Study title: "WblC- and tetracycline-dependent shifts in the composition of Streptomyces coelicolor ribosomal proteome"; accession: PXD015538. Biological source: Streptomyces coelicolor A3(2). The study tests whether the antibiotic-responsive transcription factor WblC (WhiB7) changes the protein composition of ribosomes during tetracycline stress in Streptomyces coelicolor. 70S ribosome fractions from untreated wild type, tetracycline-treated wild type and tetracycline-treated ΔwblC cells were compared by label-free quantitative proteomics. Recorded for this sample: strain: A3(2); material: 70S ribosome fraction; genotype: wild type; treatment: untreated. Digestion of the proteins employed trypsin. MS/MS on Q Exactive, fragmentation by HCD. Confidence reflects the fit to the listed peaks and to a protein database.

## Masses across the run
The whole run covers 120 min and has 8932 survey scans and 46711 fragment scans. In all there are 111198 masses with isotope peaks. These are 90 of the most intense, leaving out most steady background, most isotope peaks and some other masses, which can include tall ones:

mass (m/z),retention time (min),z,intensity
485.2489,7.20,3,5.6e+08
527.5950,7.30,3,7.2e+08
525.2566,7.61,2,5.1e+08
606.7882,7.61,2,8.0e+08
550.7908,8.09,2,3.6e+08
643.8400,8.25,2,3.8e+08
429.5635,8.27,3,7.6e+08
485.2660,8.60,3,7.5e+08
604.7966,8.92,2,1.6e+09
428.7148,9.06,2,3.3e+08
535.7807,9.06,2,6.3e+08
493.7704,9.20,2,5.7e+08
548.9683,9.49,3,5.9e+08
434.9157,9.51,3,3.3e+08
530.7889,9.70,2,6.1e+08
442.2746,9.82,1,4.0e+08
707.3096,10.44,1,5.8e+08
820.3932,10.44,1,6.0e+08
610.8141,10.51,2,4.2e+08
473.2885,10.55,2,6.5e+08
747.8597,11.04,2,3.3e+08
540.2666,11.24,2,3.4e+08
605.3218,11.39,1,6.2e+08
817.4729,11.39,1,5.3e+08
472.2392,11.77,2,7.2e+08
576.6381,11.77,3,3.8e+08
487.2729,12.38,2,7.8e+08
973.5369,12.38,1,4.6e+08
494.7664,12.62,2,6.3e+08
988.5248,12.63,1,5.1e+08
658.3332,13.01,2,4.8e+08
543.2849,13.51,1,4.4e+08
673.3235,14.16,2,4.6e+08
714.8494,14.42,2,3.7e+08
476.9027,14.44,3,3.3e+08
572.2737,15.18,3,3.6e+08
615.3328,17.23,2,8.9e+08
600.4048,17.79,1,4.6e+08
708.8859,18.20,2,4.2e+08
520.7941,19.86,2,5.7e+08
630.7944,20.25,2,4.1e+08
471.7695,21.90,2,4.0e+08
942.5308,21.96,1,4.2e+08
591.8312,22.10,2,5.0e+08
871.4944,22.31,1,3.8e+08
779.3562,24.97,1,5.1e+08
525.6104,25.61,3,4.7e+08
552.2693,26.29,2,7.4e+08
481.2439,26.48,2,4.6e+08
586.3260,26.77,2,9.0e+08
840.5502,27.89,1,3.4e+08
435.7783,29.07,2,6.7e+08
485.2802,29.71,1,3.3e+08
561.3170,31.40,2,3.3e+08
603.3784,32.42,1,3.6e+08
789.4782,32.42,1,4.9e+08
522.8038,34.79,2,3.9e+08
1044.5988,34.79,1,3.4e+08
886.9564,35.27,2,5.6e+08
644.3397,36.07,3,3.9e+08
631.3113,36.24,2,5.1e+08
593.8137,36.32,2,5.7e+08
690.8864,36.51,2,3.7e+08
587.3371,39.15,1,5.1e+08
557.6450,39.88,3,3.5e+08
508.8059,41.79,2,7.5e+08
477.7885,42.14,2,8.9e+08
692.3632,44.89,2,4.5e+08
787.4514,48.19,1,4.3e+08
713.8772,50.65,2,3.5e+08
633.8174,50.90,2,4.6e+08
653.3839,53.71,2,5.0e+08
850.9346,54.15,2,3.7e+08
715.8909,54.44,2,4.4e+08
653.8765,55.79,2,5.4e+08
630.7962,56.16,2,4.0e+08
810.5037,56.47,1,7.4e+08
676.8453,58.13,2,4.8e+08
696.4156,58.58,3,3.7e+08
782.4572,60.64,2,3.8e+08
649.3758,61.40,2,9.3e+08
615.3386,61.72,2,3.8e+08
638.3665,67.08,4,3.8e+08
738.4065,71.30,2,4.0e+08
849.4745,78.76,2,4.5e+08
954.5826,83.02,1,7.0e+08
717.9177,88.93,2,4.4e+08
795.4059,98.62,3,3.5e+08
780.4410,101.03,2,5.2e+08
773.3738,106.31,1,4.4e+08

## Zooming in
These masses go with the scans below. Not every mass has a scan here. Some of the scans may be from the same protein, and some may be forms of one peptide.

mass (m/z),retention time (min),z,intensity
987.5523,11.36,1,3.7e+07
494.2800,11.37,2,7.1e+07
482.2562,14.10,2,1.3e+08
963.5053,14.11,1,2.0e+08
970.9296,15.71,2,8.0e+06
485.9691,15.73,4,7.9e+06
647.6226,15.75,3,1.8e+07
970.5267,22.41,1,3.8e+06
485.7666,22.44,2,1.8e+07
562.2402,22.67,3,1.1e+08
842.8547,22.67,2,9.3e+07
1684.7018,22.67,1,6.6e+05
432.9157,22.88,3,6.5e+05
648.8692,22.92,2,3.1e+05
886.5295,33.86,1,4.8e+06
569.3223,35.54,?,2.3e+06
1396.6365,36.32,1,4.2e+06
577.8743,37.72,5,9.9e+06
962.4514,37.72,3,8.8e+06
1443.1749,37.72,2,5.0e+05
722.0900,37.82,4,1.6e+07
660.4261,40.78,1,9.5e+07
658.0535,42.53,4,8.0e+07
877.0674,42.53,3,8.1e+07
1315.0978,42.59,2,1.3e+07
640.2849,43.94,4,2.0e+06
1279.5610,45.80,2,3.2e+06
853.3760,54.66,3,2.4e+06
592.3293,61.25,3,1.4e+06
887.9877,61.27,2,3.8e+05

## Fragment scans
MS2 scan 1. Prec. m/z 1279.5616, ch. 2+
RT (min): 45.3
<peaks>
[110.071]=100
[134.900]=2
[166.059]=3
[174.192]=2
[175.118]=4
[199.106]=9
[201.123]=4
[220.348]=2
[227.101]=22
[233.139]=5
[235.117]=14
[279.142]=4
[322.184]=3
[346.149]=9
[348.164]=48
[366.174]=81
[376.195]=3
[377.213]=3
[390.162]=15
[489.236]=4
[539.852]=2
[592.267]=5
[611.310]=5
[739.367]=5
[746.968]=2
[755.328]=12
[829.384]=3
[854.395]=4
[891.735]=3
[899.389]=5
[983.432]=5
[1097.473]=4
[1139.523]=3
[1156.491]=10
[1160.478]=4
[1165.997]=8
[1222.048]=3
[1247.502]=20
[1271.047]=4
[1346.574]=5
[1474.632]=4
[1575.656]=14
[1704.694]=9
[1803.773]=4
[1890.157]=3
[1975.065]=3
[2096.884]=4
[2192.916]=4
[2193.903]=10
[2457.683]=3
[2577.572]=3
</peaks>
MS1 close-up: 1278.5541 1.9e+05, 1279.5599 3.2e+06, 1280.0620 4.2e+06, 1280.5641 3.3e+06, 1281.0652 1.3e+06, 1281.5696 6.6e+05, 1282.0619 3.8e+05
Peak assignments: 110.071 [immonium H] | 175.118 [y1] | 199.106 [internal PE-CO] | 201.123 [a2] | 227.101 [internal PE] | 235.117 [internal HP] | 348.164 [b3-H2O] | 366.174 [b3] | 377.213 [y3] | 390.162 [internal PEY] | 592.267 [b5] | 611.310 [y5] | 739.367 [y7] | 755.328 [b6] | 854.395 [b7] | 899.389 [y8] | 983.432 [b8] | 1156.491 [y20-H2O(2+)] | 1160.478 [y10] | 1222.048 [y21(2+)] | 1247.502 [y11] | 1271.047 [precursor-NH3(2+)] | 1346.574 [y12] | 1474.632 [y13] | 1575.656 [y14] | 1704.694 [y15] | 1803.773 [y16] | 2192.916 [y19] | 2193.903 [y19 iso1]
Best hit: DIHPEYVETQVSC(+57.02)TC(+57.02)GASFTTR, 99%
Source protein: Large ribosomal subunit protein bL31 (rpmE, Q9K4E5)

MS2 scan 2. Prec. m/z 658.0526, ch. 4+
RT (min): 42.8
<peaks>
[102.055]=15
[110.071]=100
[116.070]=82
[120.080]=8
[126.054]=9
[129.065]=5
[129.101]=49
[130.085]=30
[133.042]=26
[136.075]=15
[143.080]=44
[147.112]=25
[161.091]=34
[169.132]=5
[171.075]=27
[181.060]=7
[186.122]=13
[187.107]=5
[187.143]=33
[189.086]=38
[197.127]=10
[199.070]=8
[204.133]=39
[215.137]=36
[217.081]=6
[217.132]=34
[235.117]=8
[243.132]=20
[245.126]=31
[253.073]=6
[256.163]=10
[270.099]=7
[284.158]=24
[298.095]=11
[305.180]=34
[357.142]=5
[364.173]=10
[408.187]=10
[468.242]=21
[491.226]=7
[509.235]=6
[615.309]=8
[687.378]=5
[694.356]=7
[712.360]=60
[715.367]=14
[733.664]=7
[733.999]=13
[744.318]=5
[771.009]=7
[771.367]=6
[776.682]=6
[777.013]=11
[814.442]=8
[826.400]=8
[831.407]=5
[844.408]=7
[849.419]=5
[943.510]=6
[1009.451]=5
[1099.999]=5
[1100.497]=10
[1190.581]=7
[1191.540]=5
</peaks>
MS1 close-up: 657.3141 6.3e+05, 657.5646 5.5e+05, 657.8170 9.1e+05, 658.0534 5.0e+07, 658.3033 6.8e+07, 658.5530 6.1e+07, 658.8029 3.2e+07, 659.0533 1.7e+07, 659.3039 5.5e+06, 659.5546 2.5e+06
Peak assignments: 102.055 [immonium E] | 110.071 [immonium H] | 120.080 [immonium F] | 129.101 [y1-H2O] | 130.085 [y1-NH3] | 133.042 [immonium C(cam)] | 136.075 [immonium Y] | 147.112 [y1] | 161.091 [a2] | 171.075 [b2-H2O] | 186.122 [y2-H2O] | 187.107 [y2-NH3] | 187.143 [internal TI-CO] | 189.086 [b2] | 197.127 [internal TI-H2O] | 199.070 [internal ES-H2O] | 204.133 [y2] | 215.137 [internal TI] | 217.081 [internal ES] | 217.132 [internal PF-CO] | 235.117 [internal HP] | 243.132 [internal IE] | 245.126 [internal PF] | 270.099 [internal C(+57.02)H-CO] | 284.158 [b3-H2O] | 298.095 [internal C(+57.02)H] | 305.180 [y3] | 408.187 [internal PFY] | 468.242 [y4] | 509.235 [internal PFYT] | 615.309 [y5] | 694.356 [y6-H2O] | 712.360 [y6] | 733.664 [y19(3+)] | 733.999 [y19(3+) iso1] | 776.682 [y20(3+)] | 777.013 [y20(3+) iso1] | 831.407 [y7-H2O] | 849.419 [y7] | 1009.451 [y8] | 1099.999 [y19(2+)] | 1100.497 [y19(2+) iso1]
Best hit: STIESGTIRAEVC(+57.02)SEC(+57.02)HPFYTGK, 99%
Source protein: Large ribosomal subunit protein bL31 (rpmE, Q9K4E5)

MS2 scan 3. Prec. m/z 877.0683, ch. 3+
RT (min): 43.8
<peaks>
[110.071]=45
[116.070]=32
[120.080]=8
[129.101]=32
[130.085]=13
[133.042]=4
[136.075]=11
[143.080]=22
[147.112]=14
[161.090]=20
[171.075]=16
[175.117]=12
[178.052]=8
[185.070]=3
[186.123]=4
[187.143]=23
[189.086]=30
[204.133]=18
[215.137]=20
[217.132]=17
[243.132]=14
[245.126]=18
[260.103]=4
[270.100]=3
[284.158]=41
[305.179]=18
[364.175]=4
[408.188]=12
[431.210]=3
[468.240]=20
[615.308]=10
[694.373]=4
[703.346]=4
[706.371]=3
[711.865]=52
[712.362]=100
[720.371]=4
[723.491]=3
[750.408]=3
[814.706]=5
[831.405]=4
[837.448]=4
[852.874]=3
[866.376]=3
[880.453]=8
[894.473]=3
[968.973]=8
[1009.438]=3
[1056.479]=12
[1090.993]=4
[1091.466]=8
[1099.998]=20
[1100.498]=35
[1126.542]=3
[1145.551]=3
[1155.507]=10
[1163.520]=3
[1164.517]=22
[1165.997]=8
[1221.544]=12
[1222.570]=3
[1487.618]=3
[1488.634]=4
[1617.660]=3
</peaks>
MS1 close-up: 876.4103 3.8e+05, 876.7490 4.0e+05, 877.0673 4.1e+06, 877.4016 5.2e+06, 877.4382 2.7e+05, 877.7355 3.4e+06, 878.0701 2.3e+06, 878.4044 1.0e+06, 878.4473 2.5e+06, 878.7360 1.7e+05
The same neutral mass as scan 2, at another charge. The peaks in common include scan 2's y1, y2, y3, y4, y5, y6, y8 and y19(2+).
Peak assignments: 110.071 [immonium H] | 120.080 [immonium F] | 129.101 [y1-H2O] | 130.085 [y1-NH3] | 133.042 [immonium C(cam)] | 136.075 [immonium Y] | 147.112 [y1] | 161.090 [a2] | 171.075 [b2-H2O] | 186.123 [y2-H2O] | 187.143 [internal TI-CO] | 189.086 [b2] | 204.133 [y2] | 215.137 [internal TI] | 217.132 [internal PF-CO] | 243.132 [internal IE] | 245.126 [internal PF] | 260.103 [internal VC(+57.02)] | 284.158 [b3-H2O] | 305.179 [y3] | 408.188 [internal PFY] | 431.210 [b4] | 468.240 [y4] | 615.308 [y5] | 712.362 [y6] | 831.405 [y7-H2O] | 1009.438 [y8] | 1056.479 [y18(2+)] | 1090.993 [y19-H2O(2+)] | 1091.466 [y19-NH3(2+)] | 1099.998 [y19(2+)] | 1100.498 [y19(2+) iso1] | 1155.507 [y20-H2O(2+)] | 1164.517 [y20(2+)]
Best hit: STIESGTIRAEVC(+57.02)SEC(+57.02)HPFYTGK, 99%
Source protein: Large ribosomal subunit protein bL31 (rpmE, Q9K4E5)

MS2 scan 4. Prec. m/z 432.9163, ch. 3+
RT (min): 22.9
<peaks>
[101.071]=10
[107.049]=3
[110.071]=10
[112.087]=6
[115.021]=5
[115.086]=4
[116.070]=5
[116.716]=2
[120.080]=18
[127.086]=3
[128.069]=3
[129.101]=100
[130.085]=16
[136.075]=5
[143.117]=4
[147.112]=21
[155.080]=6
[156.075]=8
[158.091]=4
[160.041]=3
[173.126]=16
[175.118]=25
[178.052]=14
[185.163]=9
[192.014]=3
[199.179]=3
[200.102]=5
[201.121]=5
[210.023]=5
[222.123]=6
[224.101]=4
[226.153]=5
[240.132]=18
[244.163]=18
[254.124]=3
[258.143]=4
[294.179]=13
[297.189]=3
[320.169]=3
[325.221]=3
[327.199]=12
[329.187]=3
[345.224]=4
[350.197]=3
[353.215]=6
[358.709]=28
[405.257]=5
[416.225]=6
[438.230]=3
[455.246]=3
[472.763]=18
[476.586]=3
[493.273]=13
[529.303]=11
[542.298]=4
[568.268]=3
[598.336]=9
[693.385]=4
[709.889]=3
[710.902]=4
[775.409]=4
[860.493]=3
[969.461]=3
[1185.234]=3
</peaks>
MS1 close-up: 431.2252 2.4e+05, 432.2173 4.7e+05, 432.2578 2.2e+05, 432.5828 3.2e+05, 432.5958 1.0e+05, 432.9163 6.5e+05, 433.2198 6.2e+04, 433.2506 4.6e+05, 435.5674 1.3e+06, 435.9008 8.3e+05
Peak assignments: 101.071 [immonium Q] | 112.087 [immonium R-NH3] | 158.091 [y1-NH3] | 175.118 [y1] | 222.123 [b2-H2O] | 240.132 [b2] | 325.221 [a3] | 345.224 [y3] | 350.197 [y7-NH3(2+)] | 353.215 [b3] | 358.709 [y7(2+)] | 416.225 [y8(2+)] | 472.763 [y9(2+)] | 529.303 [y10(2+)] | 598.336 [y6-NH3]
Best hit: (-17.03)-QKILDTGGRVAR, 99%
Source protein: Large ribosomal subunit protein bL31 (rpmE, Q9K4E5)

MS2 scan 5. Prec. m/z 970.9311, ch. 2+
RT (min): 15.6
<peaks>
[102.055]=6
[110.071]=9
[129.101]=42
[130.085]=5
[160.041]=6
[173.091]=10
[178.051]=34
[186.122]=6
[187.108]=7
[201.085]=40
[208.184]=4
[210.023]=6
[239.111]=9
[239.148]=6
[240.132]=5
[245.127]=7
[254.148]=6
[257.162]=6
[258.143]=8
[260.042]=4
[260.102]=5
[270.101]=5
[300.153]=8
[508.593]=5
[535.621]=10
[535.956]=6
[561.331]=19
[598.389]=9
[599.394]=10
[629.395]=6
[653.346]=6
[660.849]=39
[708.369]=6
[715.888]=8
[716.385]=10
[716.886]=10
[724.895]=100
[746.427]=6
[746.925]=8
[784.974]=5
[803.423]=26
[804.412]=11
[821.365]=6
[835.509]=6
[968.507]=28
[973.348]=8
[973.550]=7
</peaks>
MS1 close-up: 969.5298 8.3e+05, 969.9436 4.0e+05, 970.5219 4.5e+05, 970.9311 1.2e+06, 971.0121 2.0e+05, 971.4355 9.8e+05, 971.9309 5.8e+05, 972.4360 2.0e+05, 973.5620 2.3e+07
Peak assignments: 102.055 [immonium E] | 110.071 [immonium H] | 129.101 [y1-H2O] | 130.085 [y1-NH3] | 173.091 [a2] | 201.085 [b2] | 258.143 [y2-NH3] | 300.153 [b3] | 561.331 [y5] | 821.365 [y13(2+)] | 968.507 [y8] | 973.348 [b8]
Best hit: AEVC(+57.02)SEC(+57.02)HPFYTGKQK, 90%
Source protein: Large ribosomal subunit protein bL31 (rpmE, Q9K4E5)

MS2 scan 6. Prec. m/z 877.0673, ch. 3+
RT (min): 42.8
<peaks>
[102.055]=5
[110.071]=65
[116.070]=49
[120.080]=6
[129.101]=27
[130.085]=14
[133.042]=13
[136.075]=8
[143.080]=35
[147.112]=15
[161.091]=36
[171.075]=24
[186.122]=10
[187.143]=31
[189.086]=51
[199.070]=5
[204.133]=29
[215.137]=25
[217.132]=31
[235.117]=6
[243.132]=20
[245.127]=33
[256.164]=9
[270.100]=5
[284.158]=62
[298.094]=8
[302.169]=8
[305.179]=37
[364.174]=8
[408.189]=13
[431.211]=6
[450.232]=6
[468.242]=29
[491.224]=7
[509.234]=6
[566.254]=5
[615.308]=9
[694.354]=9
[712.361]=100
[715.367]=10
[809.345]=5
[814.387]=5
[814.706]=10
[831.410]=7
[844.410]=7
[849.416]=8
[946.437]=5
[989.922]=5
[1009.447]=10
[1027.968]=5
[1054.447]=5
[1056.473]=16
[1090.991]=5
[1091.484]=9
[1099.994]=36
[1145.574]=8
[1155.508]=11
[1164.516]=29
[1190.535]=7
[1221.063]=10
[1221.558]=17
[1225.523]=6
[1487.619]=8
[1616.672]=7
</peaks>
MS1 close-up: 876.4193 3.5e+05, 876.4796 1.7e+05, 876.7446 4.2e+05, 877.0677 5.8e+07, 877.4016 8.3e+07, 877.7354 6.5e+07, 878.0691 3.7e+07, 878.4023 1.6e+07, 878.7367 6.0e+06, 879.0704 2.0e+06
Same neutral mass as scan 2, in a different charge state and at about the same time. Shared peaks include scan 2's y2, y3, y4, y5, y6, y7, y8 and y19(2+).
Peak assignments: 102.055 [immonium E] | 110.071 [immonium H] | 120.080 [immonium F] | 129.101 [y1-H2O] | 130.085 [y1-NH3] | 133.042 [immonium C(cam)] | 136.075 [immonium Y] | 147.112 [y1] | 161.091 [a2] | 171.075 [b2-H2O] | 186.122 [y2-H2O] | 187.143 [internal TI-CO] | 189.086 [b2] | 204.133 [y2] | 215.137 [internal TI] | 217.132 [internal PF-CO] | 235.117 [internal HP] | 243.132 [internal IE] | 245.127 [internal PF] | 270.100 [internal C(+57.02)H-CO] | 284.158 [b3-H2O] | 298.094 [internal C(+57.02)H] | 302.169 [b3] | 305.179 [y3] | 408.189 [internal PFY] | 431.211 [b4] | 450.232 [y4-H2O] | 468.242 [y4] | 509.234 [internal PFYT] | 566.254 [internal PFYTG] | 615.308 [y5] | 694.354 [y6-H2O] | 712.361 [y6] | 831.410 [y7-H2O] | 849.416 [y7] | 1009.447 [y8] | 1027.968 [y17(2+)] | 1056.473 [y18(2+)] | 1090.991 [y19-H2O(2+)] | 1091.484 [y19-NH3(2+)] | 1099.994 [y19(2+)] | 1145.574 [b11] | 1155.508 [y20-H2O(2+)] | 1164.516 [y20(2+)] | 1221.063 [y21(2+)] | 1221.558 [y21(2+) iso1] | 1225.523 [y10]
Best hit: STIESGTIRAEVC(+57.02)SEC(+57.02)HPFYTGK, 99%
Source protein: Large ribosomal subunit protein bL31 (rpmE, Q9K4E5)

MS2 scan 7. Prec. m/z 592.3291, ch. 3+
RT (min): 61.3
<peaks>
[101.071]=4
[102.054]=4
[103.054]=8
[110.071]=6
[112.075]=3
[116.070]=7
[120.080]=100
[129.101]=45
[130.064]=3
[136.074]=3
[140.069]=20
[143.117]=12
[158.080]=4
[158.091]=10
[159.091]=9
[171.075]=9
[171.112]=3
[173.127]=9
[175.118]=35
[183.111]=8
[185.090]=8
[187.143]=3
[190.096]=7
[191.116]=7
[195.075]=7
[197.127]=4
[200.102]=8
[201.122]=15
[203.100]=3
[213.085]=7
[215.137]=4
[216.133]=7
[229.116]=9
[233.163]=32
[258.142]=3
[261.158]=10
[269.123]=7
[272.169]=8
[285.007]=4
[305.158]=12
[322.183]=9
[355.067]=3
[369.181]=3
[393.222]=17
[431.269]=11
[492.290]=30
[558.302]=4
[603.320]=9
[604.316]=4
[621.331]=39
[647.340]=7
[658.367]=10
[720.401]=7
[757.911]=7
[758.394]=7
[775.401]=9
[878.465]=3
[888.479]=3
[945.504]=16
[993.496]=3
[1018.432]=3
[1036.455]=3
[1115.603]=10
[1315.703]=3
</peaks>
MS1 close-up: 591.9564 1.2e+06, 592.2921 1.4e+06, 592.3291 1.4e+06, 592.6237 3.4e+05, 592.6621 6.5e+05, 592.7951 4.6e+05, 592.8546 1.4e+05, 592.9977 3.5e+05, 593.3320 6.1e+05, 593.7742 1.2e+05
Peak assignments: 101.071 [immonium Q] | 120.080 [immonium F] | 158.091 [y1-NH3] | 175.118 [y1] | 233.163 [a2] | 258.142 [internal SLG] | 261.158 [b2] | 431.269 [y3] | 558.302 [y10(2+)] | 647.340 [y5] | 658.367 [y12(2+)] | 757.911 [y14(2+)] | 775.401 [y6] | 888.479 [y7] | 945.504 [y8] | 1115.603 [y10]
Best hit: FLAQSLGLGLQTDKQR, 99%
Source protein: Membrane protein (SCO3895, Q9X8T1)
Likely also present: ETSTSKFDGTVEVAFR, charge 3, m/z 591.96; its peaks: 322.183 [y2] | 393.222 [y3] | 492.290 [y4] | 621.331 [y5] | 720.401 [y6] | 878.465 [y8] | 993.496 [y9]

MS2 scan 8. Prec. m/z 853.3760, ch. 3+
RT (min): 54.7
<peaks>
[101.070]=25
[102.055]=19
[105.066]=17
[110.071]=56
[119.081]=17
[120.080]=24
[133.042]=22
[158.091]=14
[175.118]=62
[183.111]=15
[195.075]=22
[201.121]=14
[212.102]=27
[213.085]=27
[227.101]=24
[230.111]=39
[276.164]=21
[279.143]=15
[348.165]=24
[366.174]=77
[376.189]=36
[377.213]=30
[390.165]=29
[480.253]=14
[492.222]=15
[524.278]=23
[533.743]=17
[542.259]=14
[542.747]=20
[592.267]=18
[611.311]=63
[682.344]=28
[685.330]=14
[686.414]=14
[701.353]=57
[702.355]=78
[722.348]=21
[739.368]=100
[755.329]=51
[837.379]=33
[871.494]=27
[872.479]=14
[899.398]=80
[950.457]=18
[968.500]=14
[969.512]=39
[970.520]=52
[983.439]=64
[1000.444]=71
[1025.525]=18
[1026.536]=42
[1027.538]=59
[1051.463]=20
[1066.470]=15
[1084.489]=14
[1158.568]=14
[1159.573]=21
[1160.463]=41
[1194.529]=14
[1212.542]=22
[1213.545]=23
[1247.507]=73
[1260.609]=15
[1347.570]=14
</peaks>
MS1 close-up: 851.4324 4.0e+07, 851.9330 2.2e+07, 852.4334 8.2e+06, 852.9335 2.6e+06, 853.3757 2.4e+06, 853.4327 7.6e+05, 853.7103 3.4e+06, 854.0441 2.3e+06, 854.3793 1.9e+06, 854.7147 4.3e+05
The same neutral mass as scan 1, in a different charge state, but 9 min later. Recurring here: that scan's b8, y1, y3, y5, y7, y8, y10 and y11.
Peak assignments: 101.070 [immonium Q] | 102.055 [immonium E] | 110.071 [immonium H] | 120.080 [immonium F] | 133.042 [immonium C(cam)] | 158.091 [y1-NH3] | 175.118 [y1] | 201.121 [a2] | 212.102 [internal TQ-H2O] | 227.101 [internal PE] | 230.111 [internal TQ] | 276.164 [y2] | 348.165 [b3-H2O] | 366.174 [b3] | 377.213 [y3] | 390.165 [internal PEY] | 492.222 [b8(2+)] | 524.278 [y4] | 533.743 [b9-H2O(2+)] | 542.747 [b9(2+)] | 592.267 [b5] | 611.311 [y5] | 682.344 [y6] | 722.348 [y7-NH3] | 739.368 [y7] | 755.329 [b6] | 899.398 [y8] | 983.439 [b8] | 1000.444 [y9] | 1066.470 [b9-H2O] | 1084.489 [b9] | 1160.463 [y10] | 1194.529 [b10-H2O] | 1212.542 [b10] | 1213.545 [b10 iso1] | 1247.507 [y11]
Best hit: DIHPEYVETQVSC(+57.02)TC(+57.02)GASFTTR, 99%
Source protein: Large ribosomal subunit protein bL31 (rpmE, Q9K4E5)

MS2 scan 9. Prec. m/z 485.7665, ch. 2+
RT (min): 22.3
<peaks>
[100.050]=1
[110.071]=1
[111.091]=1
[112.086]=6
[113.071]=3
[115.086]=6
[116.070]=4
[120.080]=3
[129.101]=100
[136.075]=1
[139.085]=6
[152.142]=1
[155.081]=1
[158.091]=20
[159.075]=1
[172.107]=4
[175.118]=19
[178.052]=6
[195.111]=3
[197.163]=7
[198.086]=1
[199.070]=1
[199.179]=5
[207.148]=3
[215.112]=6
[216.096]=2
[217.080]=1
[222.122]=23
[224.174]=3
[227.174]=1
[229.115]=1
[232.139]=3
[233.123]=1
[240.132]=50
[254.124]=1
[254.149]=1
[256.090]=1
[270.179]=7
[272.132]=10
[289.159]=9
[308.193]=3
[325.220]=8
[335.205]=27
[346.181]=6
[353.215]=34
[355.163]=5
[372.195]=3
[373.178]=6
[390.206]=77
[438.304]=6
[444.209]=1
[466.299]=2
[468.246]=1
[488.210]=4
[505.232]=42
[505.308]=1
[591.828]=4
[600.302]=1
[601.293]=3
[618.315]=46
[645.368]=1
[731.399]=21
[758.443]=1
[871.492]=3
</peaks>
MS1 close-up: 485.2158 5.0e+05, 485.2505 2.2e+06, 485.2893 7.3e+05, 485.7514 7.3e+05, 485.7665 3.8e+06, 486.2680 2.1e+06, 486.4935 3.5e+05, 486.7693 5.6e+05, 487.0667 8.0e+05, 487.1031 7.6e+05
Against scan 4, this peptide measures about 326.21 Da lighter. Recurring here: scan 4's b2, b3 and y1.
Peak assignments: 112.086 [immonium R-NH3] | 158.091 [y1-NH3] | 159.075 [internal TG] | 175.118 [y1] | 198.086 [internal TGG-H2O] | 199.070 [internal DT-H2O] | 199.179 [internal IL-CO] | 215.112 [y2-NH3] | 216.096 [internal TGG] | 217.080 [internal DT] | 222.122 [b2-H2O] | 227.174 [internal IL] | 229.115 [internal LD] | 232.139 [y2] | 240.132 [b2] | 272.132 [y3-NH3] | 289.159 [y3] | 325.220 [a3] | 335.205 [b3-H2O] | 353.215 [b3] | 372.195 [y4-H2O] | 373.178 [y4-NH3] | 390.206 [y4] | 438.304 [a4] | 466.299 [b4] | 488.210 [y5-NH3] | 505.232 [y5] | 600.302 [y6-H2O] | 601.293 [y6-NH3] | 618.315 [y6] | 731.399 [y7]
Best hit: (-17.03)-QKILDTGGR, 99%
Source protein: Large ribosomal subunit protein bL31 (rpmE, Q9K4E5)

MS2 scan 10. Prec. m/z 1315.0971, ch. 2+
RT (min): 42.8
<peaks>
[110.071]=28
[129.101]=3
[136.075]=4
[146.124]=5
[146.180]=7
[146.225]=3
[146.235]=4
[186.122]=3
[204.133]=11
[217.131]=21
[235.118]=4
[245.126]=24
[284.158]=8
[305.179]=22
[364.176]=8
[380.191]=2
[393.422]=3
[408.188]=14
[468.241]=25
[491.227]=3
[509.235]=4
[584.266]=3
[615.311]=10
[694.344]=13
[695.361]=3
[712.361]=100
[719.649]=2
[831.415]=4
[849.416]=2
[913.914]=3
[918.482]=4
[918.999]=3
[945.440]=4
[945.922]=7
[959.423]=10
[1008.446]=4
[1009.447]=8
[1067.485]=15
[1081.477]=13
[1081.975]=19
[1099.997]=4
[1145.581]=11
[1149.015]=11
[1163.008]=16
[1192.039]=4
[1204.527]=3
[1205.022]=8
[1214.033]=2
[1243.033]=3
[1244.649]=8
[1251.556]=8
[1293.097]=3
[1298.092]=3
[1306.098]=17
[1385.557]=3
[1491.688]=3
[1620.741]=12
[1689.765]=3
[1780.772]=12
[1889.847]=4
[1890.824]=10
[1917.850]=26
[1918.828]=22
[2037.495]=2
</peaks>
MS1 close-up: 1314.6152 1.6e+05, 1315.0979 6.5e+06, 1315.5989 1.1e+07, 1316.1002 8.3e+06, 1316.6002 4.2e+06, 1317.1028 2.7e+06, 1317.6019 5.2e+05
Same neutral mass as scan 6, at another charge and at about the same time. Recurring here: scan 6's y2, y3, y4, y5, y6, y7, y8 and y19(2+).
Peak assignments: 110.071 [immonium H] | 129.101 [y1-H2O] | 136.075 [immonium Y] | 186.122 [y2-H2O] | 204.133 [y2] | 217.131 [internal PF-CO] | 235.118 [internal HP] | 245.126 [internal PF] | 284.158 [b3-H2O] | 305.179 [y3] | 408.188 [internal PFY] | 468.241 [y4] | 509.235 [internal PFYT] | 615.311 [y5] | 694.344 [y6-H2O] | 712.361 [y6] | 831.415 [y7-H2O] | 849.416 [y7] | 959.423 [b17(2+)] | 1009.447 [y8] | 1081.477 [b19(2+)] | 1081.975 [b19(2+) iso1] | 1099.997 [y19(2+)] | 1145.581 [b11] | 1163.008 [b20(2+)] | 1204.527 [b21-H2O(2+)] | 1205.022 [b21-NH3(2+)] | 1244.649 [b12] | 1306.098 [precursor-H2O(2+)] | 1385.557 [y11] | 1491.688 [b14] | 1620.741 [b15] | 1780.772 [b16] | 1917.850 [b17]
Best hit: STIESGTIRAEVC(+57.02)SEC(+57.02)HPFYTGK, 99%
Source protein: Large ribosomal subunit protein bL31 (rpmE, Q9K4E5)

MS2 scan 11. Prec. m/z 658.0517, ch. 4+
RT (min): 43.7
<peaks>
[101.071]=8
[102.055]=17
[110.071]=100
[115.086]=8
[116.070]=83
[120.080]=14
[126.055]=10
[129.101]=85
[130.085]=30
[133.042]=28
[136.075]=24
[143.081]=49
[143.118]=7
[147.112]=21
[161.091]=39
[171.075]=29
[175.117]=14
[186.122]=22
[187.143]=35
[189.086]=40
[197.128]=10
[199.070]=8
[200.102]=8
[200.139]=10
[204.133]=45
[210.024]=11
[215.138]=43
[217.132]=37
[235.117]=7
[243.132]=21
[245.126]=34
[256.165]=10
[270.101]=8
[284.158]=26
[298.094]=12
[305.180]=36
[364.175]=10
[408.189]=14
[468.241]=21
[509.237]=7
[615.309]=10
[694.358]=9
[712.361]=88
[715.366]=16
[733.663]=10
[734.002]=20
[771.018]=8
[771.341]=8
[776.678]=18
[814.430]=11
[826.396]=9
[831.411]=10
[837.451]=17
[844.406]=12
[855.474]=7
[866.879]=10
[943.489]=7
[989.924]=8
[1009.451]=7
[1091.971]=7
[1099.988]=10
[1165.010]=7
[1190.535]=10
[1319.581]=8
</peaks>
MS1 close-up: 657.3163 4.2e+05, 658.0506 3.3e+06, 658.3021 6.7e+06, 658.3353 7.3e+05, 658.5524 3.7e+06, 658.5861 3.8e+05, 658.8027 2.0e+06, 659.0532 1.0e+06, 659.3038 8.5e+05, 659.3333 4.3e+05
The same neutral mass as scan 10, at another charge. Shared peaks include scan 10's y2, y3, y4, y5, y6, y8 and y19(2+).
Peak assignments: 102.055 [immonium E] | 110.071 [immonium H] | 120.080 [immonium F] | 129.101 [y1-H2O] | 130.085 [y1-NH3] | 133.042 [immonium C(cam)] | 136.075 [immonium Y] | 147.112 [y1] | 161.091 [a2] | 171.075 [b2-H2O] | 186.122 [y2-H2O] | 187.143 [internal TI-CO] | 189.086 [b2] | 197.128 [internal TI-H2O] | 204.133 [y2] | 215.138 [internal TI] | 217.132 [internal PF-CO] | 235.117 [internal HP] | 243.132 [internal IE] | 245.126 [internal PF] | 270.101 [internal C(+57.02)H-CO] | 284.158 [b3-H2O] | 298.094 [internal C(+57.02)H] | 305.180 [y3] | 408.189 [internal PFY] | 468.241 [y4] | 509.237 [internal PFYT] | 615.309 [y5] | 712.361 [y6] | 733.663 [y19(3+)] | 734.002 [y19(3+) iso1] | 776.678 [y20(3+)] | 831.411 [y7-H2O] | 1009.451 [y8] | 1099.988 [y19(2+)]
Best hit: STIESGTIRAEVC(+57.02)SEC(+57.02)HPFYTGK, 90%
Source protein: Large ribosomal subunit protein bL31 (rpmE, Q9K4E5)

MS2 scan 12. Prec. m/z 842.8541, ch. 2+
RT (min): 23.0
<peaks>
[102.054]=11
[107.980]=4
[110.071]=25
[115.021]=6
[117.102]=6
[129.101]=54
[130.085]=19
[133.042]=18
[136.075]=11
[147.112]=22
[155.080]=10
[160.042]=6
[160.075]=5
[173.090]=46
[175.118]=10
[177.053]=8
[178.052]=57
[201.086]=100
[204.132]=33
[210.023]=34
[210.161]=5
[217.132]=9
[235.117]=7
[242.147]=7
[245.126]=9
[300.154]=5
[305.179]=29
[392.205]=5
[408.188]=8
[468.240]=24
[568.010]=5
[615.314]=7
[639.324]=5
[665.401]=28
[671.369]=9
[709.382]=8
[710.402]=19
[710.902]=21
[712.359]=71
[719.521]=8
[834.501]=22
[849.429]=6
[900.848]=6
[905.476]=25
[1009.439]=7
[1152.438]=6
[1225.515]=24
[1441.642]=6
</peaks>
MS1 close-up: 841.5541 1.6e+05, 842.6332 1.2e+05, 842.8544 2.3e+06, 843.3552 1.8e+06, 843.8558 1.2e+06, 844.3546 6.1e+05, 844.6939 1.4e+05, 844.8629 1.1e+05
Relative to scan 5, the neutral mass is about 256.15 Da lighter. Shared peaks include that scan's b2 and b3. Shifted by that mass: scan 5's y5 to 305.179 (y3 here), y8 to 712.359 (y6 here).
Peak assignments: 102.054 [immonium E] | 110.071 [immonium H] | 129.101 [y1-H2O] | 130.085 [y1-NH3] | 133.042 [immonium C(cam)] | 136.075 [immonium Y] | 147.112 [y1] | 173.090 [a2] | 201.086 [b2] | 204.132 [y2] | 217.132 [internal PF-CO] | 235.117 [internal HP] | 245.126 [internal PF] | 300.154 [b3] | 305.179 [y3] | 408.188 [internal PFY] | 468.240 [y4] | 615.314 [y5] | 712.359 [y6] | 849.429 [y7] | 1009.439 [y8] | 1225.515 [y10]
Best hit: AEVC(+57.02)SEC(+57.02)HPFYTGK, 99%
Source protein: Large ribosomal subunit protein bL31 (rpmE, Q9K4E5)

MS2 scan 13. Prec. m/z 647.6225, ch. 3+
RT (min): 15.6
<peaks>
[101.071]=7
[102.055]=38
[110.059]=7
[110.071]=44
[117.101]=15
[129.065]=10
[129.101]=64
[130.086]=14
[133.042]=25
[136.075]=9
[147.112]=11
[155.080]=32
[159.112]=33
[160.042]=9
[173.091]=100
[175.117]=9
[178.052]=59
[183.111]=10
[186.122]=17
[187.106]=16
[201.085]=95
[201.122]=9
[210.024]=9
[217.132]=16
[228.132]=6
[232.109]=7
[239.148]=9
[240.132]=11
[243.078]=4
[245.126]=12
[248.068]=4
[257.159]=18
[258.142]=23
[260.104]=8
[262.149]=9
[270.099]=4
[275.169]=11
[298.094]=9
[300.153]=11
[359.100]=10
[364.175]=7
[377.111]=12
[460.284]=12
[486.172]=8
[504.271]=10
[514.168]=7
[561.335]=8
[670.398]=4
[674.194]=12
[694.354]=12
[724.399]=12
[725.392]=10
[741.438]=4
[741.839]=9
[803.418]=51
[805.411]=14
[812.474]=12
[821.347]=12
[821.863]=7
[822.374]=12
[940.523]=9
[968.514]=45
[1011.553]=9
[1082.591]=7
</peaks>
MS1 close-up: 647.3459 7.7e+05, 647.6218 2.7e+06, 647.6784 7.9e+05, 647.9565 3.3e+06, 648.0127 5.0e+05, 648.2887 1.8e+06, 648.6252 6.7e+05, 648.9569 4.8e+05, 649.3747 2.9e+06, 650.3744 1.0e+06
The same neutral mass as scan 5, at another charge and at about the same time. Recurring here: that scan's b2, b3, y5, y8 and y13(2+).
Peak assignments: 101.071 [immonium Q] | 102.055 [immonium E] | 110.071 [immonium H] | 129.101 [y1-H2O] | 130.086 [y1-NH3] | 133.042 [immonium C(cam)] | 136.075 [immonium Y] | 147.112 [y1] | 173.091 [a2] | 201.085 [b2] | 257.159 [y2-H2O] | 258.142 [y2-NH3] | 275.169 [y2] | 300.153 [b3] | 359.100 [internal C(+57.02)SE-H2O] | 377.111 [internal C(+57.02)SE] | 460.284 [y4] | 514.168 [internal SEC(+57.02)H] | 561.335 [y5] | 694.354 [internal PFYTGK] | 724.399 [y6] | 821.347 [y13(2+)] | 968.514 [y8]
Best hit: AEVC(+57.02)SEC(+57.02)HPFYTGKQK, 99%
Source protein: Large ribosomal subunit protein bL31 (rpmE, Q9K4E5)

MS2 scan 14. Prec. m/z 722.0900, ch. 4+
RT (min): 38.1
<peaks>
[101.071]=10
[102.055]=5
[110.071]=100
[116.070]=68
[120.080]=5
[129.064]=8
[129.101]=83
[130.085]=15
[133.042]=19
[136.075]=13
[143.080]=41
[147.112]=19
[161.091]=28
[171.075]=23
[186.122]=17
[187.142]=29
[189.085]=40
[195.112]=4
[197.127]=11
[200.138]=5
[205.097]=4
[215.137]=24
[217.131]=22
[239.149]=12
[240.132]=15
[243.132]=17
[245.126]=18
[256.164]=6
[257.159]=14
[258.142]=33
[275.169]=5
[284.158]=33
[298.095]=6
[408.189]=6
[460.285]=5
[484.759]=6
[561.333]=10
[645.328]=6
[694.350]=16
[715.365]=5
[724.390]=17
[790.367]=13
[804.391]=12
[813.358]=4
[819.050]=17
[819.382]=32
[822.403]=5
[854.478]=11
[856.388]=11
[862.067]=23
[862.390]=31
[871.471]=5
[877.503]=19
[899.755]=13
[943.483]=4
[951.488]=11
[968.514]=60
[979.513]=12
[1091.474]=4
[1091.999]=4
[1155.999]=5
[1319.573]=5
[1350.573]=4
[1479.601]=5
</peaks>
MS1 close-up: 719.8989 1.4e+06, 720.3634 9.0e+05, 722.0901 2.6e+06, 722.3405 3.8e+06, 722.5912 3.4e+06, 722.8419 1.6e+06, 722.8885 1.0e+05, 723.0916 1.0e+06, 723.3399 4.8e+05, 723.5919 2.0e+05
Relative to scan 3, the neutral mass is about 256.15 Da heavier. Shared peaks include scan 3's b2 and y1. Moved by the same mass: that scan's y2 to 460.285 (y4 here), y3 to 561.333 (y5 here), y4 to 724.390 (y6 here), y5 to 871.471 (y7 here), y6 to 968.514 (y8 here).
Peak assignments: 101.071 [immonium Q] | 102.055 [immonium E] | 110.071 [immonium H] | 120.080 [immonium F] | 129.101 [y1-H2O] | 130.085 [y1-NH3] | 133.042 [immonium C(cam)] | 136.075 [immonium Y] | 147.112 [y1] | 161.091 [a2] | 171.075 [b2-H2O] | 186.122 [internal GK] | 187.142 [internal TI-CO] | 189.085 [b2] | 197.127 [internal TI-H2O] | 215.137 [internal TI] | 217.131 [internal PF-CO] | 243.132 [internal IE] | 245.126 [internal PF] | 257.159 [y2-H2O] | 258.142 [y2-NH3] | 275.169 [y2] | 284.158 [b3-H2O] | 298.095 [internal C(+57.02)H] | 408.189 [internal PFY] | 460.285 [y4] | 484.759 [y8(2+)] | 561.333 [y5] | 694.350 [internal PFYTGK] | 724.390 [y6] | 819.050 [y21(3+)] | 819.382 [y21(3+) iso1] | 862.067 [y22(3+)] | 871.471 [y7] | 899.755 [y23(3+)] | 951.488 [y8-NH3] | 968.514 [y8]
Best hit: STIESGTIRAEVC(+57.02)SEC(+57.02)HPFYTGKQK, 90%
Source protein: Large ribosomal subunit protein bL31 (rpmE, Q9K4E5)

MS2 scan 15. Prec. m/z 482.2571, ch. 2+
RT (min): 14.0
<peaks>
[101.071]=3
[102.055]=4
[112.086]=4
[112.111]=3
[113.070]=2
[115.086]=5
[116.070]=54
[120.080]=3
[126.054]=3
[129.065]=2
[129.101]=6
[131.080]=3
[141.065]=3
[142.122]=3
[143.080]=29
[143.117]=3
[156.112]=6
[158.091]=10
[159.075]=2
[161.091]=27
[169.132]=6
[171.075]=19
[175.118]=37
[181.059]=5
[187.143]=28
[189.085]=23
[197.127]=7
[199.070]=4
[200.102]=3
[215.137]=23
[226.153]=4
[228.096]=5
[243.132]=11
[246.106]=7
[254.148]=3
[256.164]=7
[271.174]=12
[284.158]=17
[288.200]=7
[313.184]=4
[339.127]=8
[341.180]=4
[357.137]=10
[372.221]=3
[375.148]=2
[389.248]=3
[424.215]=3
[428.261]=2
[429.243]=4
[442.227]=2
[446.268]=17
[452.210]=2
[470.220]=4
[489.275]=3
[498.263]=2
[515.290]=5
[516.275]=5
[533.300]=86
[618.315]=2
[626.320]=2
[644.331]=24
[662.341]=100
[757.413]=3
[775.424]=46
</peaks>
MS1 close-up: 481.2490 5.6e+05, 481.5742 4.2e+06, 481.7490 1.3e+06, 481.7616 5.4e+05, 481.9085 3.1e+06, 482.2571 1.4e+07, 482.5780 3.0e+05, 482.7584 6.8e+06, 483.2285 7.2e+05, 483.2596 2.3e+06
Peak assignments: 102.055 [immonium E] | 112.086 [immonium R-NH3] | 131.080 [internal GT-CO] | 141.065 [internal GT-H2O] | 158.091 [y1-NH3] | 159.075 [internal GT] | 161.091 [a2] | 171.075 [b2-H2O] | 175.118 [y1] | 187.143 [internal TI-CO] | 189.085 [b2] | 197.127 [internal TI-H2O] | 215.137 [internal TI] | 228.096 [internal SGT-H2O] | 243.132 [internal IE] | 246.106 [internal SGT] | 271.174 [y2-NH3] | 284.158 [b3-H2O] | 288.200 [y2] | 372.221 [y3-NH3] | 375.148 [internal ESGT] | 389.248 [y3] | 428.261 [y4-H2O] | 429.243 [y4-NH3] | 446.268 [y4] | 515.290 [y5-H2O] | 516.275 [y5-NH3] | 533.300 [y5] | 644.331 [y6-H2O] | 662.341 [y6] | 757.413 [y7-H2O] | 775.424 [y7]
Best hit: STIESGTIR, 99%
Source protein: Large ribosomal subunit protein bL31 (rpmE, Q9K4E5)

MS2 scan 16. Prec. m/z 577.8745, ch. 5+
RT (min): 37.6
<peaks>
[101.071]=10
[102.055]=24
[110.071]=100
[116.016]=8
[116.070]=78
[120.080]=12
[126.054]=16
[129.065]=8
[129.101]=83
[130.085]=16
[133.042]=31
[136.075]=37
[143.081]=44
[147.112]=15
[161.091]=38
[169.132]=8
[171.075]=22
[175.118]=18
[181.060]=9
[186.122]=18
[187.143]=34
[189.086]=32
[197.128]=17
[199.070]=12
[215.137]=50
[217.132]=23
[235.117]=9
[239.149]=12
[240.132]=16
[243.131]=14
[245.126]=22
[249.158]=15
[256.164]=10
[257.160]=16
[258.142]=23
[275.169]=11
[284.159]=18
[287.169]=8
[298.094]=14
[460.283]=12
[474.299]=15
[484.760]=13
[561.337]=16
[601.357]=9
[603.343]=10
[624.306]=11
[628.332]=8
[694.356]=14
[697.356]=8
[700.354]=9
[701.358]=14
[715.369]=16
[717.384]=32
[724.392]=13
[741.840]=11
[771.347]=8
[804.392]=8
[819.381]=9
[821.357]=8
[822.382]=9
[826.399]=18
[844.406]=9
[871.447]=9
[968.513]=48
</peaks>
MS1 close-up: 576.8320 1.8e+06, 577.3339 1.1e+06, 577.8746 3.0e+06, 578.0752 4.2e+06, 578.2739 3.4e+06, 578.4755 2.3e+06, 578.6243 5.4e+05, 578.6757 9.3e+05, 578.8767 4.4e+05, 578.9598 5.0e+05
The same neutral mass as scan 14, in a different charge state and at about the same time. The peaks in common include scan 14's b2, y1, y2, y4, y5, y6, y8 and y8(2+).
Peak assignments: 101.071 [immonium Q] | 102.055 [immonium E] | 110.071 [immonium H] | 120.080 [immonium F] | 129.101 [y1-H2O] | 130.085 [y1-NH3] | 133.042 [immonium C(cam)] | 136.075 [immonium Y] | 147.112 [y1] | 161.091 [a2] | 171.075 [b2-H2O] | 189.086 [b2] | 257.160 [y2-H2O] | 258.142 [y2-NH3] | 275.169 [y2] | 284.159 [b3-H2O] | 287.169 [internal TGK] | 460.283 [y4] | 484.760 [y8(2+)] | 561.337 [y5] | 724.392 [y6] | 821.357 [y13(2+)] | 968.513 [y8]
Best hit: STIESGTIRAEVC(+57.02)SEC(+57.02)HPFYTGKQK, 90%
Source protein: Large ribosomal subunit protein bL31 (rpmE, Q9K4E5)

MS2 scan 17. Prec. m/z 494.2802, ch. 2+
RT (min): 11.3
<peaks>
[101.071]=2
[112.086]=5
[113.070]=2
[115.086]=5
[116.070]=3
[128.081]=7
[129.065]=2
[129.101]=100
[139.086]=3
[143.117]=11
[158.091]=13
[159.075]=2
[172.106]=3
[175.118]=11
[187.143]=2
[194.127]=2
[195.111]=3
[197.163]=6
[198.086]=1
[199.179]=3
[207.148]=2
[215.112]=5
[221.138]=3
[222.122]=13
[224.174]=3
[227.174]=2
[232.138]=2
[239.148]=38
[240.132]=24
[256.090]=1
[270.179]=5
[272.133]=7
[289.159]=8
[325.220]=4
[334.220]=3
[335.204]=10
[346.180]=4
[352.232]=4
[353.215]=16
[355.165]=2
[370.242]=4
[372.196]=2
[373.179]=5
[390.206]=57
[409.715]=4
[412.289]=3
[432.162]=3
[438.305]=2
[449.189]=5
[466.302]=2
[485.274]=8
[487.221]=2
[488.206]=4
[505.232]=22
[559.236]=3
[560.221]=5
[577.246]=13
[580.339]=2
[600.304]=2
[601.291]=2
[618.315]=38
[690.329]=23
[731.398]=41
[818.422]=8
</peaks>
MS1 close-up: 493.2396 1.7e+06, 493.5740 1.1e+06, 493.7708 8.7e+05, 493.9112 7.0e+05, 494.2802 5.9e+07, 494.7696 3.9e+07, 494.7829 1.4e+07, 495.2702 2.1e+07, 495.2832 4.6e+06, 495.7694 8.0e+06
Compared with scan 9, this peptide measures about 17.03 Da heavier. Recurring here: that scan's y1, y2, y3, y4, y5, y6 and y7. Moved by the same mass: scan 9's b3 to 370.242.
Peak assignments: 101.071 [a1] | 112.086 [immonium R-NH3] | 158.091 [y1-NH3] | 159.075 [internal TG] | 175.118 [y1] | 199.179 [internal IL-CO] | 215.112 [y2-NH3] | 227.174 [internal IL] | 232.138 [y2] | 239.148 [b2-H2O] | 240.132 [b2-NH3] | 272.133 [y3-NH3] | 289.159 [y3] | 352.232 [b3-H2O] | 353.215 [b3-NH3] | 370.242 [b3] | 372.196 [y4-H2O] | 373.179 [y4-NH3] | 390.206 [y4] | 466.302 [b4-NH3] | 485.274 [precursor-H2O(2+)] | 487.221 [y5-H2O] | 488.206 [y5-NH3] | 505.232 [y5] | 580.339 [b5-H2O] | 600.304 [y6-H2O] | 601.291 [y6-NH3] | 618.315 [y6] | 731.398 [y7]
Best hit: QKILDTGGR, 99%
Source protein: Large ribosomal subunit protein bL31 (rpmE, Q9K4E5)
Likely also present: GIKIQC(+57.02)GGR, charge 2, m/z 494.77; its peaks: 412.289 [b4] | 449.189 [y4] | 577.246 [y5] | 690.329 [y6] | 818.422 [y7]

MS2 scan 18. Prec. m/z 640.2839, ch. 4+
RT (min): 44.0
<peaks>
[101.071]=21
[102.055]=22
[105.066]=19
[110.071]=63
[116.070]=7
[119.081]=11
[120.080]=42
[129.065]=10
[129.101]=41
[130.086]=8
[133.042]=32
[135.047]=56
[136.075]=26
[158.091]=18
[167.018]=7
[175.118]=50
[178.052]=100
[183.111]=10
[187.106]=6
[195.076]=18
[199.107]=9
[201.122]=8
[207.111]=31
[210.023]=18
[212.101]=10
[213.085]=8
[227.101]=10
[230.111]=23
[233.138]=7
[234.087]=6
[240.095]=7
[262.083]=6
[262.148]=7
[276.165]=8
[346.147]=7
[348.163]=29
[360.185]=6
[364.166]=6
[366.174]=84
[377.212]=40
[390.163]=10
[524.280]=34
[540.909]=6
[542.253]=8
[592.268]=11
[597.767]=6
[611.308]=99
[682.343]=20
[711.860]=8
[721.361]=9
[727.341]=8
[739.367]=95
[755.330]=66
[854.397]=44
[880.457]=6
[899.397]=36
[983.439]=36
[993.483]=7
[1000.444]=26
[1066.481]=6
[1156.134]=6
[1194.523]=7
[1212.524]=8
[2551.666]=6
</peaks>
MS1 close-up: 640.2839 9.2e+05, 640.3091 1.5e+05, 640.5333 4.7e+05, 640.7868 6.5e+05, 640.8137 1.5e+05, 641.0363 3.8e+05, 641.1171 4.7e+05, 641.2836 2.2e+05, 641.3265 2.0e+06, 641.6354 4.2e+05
Same neutral mass as scan 8, in a different charge state, but 11 min earlier. Recurring here: that scan's y2, y3, y4, y5, y6, y7, y8 and y9.
Peak assignments: 101.071 [immonium Q] | 102.055 [immonium E] | 110.071 [immonium H] | 120.080 [immonium F] | 129.065 [internal GA] | 133.042 [immonium C(cam)] | 136.075 [immonium Y] | 158.091 [y1-NH3] | 175.118 [y1] | 187.106 [internal VS] | 199.107 [internal PE-CO] | 201.122 [a2] | 212.101 [internal TQ-H2O] | 227.101 [internal PE] | 230.111 [internal TQ] | 234.087 [internal C(+57.02)T-CO] | 262.083 [internal C(+57.02)T] | 276.165 [y2] | 348.163 [b3-H2O] | 360.185 [y3-NH3] | 366.174 [b3] | 377.212 [y3] | 390.163 [internal PEY] | 524.280 [y4] | 592.268 [b5] | 597.767 [b10-H2O(2+)] | 611.308 [y5] | 682.343 [y6] | 721.361 [y7-H2O] | 739.367 [y7] | 755.330 [b6] | 854.397 [b7] | 899.397 [y8] | 983.439 [b8] | 1000.444 [y9] | 1066.481 [b9-H2O] | 1194.523 [b10-H2O]
Best hit: DIHPEYVETQVSC(+57.02)TC(+57.02)GASFTTR, 99%
Source protein: Large ribosomal subunit protein bL31 (rpmE, Q9K4E5)

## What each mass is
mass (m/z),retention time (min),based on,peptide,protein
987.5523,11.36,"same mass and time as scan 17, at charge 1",QKILDTGGR,rpmE
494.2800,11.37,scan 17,QKILDTGGR,rpmE
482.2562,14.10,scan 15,STIESGTIR,rpmE
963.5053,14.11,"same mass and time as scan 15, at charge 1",STIESGTIR,rpmE
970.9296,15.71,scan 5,AEVC(+57.02)SEC(+57.02)HPFYTGKQK,rpmE
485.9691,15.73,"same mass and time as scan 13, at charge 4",AEVC(+57.02)SEC(+57.02)HPFYTGKQK,rpmE
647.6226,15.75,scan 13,AEVC(+57.02)SEC(+57.02)HPFYTGKQK,rpmE
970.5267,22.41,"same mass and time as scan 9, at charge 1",(-17.03)-QKILDTGGR,rpmE
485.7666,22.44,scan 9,(-17.03)-QKILDTGGR,rpmE
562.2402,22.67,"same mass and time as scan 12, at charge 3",AEVC(+57.02)SEC(+57.02)HPFYTGK,rpmE
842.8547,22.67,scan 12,AEVC(+57.02)SEC(+57.02)HPFYTGK,rpmE
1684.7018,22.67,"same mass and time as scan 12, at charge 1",AEVC(+57.02)SEC(+57.02)HPFYTGK,rpmE
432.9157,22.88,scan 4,(-17.03)-QKILDTGGRVAR,rpmE
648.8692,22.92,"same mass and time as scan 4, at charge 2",(-17.03)-QKILDTGGRVAR,rpmE
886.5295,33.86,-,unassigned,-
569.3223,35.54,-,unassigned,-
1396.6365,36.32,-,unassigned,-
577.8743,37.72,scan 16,STIESGTIRAEVC(+57.02)SEC(+57.02)HPFYTGKQK,rpmE
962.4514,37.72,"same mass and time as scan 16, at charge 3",STIESGTIRAEVC(+57.02)SEC(+57.02)HPFYTGKQK,rpmE
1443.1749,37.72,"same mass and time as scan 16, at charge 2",STIESGTIRAEVC(+57.02)SEC(+57.02)HPFYTGKQK,rpmE
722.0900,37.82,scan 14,STIESGTIRAEVC(+57.02)SEC(+57.02)HPFYTGKQK,rpmE
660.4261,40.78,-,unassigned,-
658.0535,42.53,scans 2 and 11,STIESGTIRAEVC(+57.02)SEC(+57.02)HPFYTGK,rpmE
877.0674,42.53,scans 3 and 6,STIESGTIRAEVC(+57.02)SEC(+57.02)HPFYTGK,rpmE
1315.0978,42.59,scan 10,STIESGTIRAEVC(+57.02)SEC(+57.02)HPFYTGK,rpmE
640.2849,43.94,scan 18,DIHPEYVETQVSC(+57.02)TC(+57.02)GASFTTR,rpmE
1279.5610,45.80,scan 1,DIHPEYVETQVSC(+57.02)TC(+57.02)GASFTTR,rpmE
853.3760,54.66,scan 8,DIHPEYVETQVSC(+57.02)TC(+57.02)GASFTTR,rpmE
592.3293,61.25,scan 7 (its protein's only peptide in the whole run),FLAQSLGLGLQTDKQR,Membrane protein (Q9X8T1) (rests on one peptide)
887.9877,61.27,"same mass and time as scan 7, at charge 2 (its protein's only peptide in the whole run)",FLAQSLGLGLQTDKQR,Membrane protein (Q9X8T1) (rests on one peptide)

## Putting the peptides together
- Scans 1, 2, 3, 4, 5, 6, 8, 9, 10, 11, 12, 13, 14, 15, 16, 17 and 18: 8 peptides of Large ribosomal subunit protein bL31 (rpmE, Q9K4E5). These scans cover residues 4-60 of its 74 residues.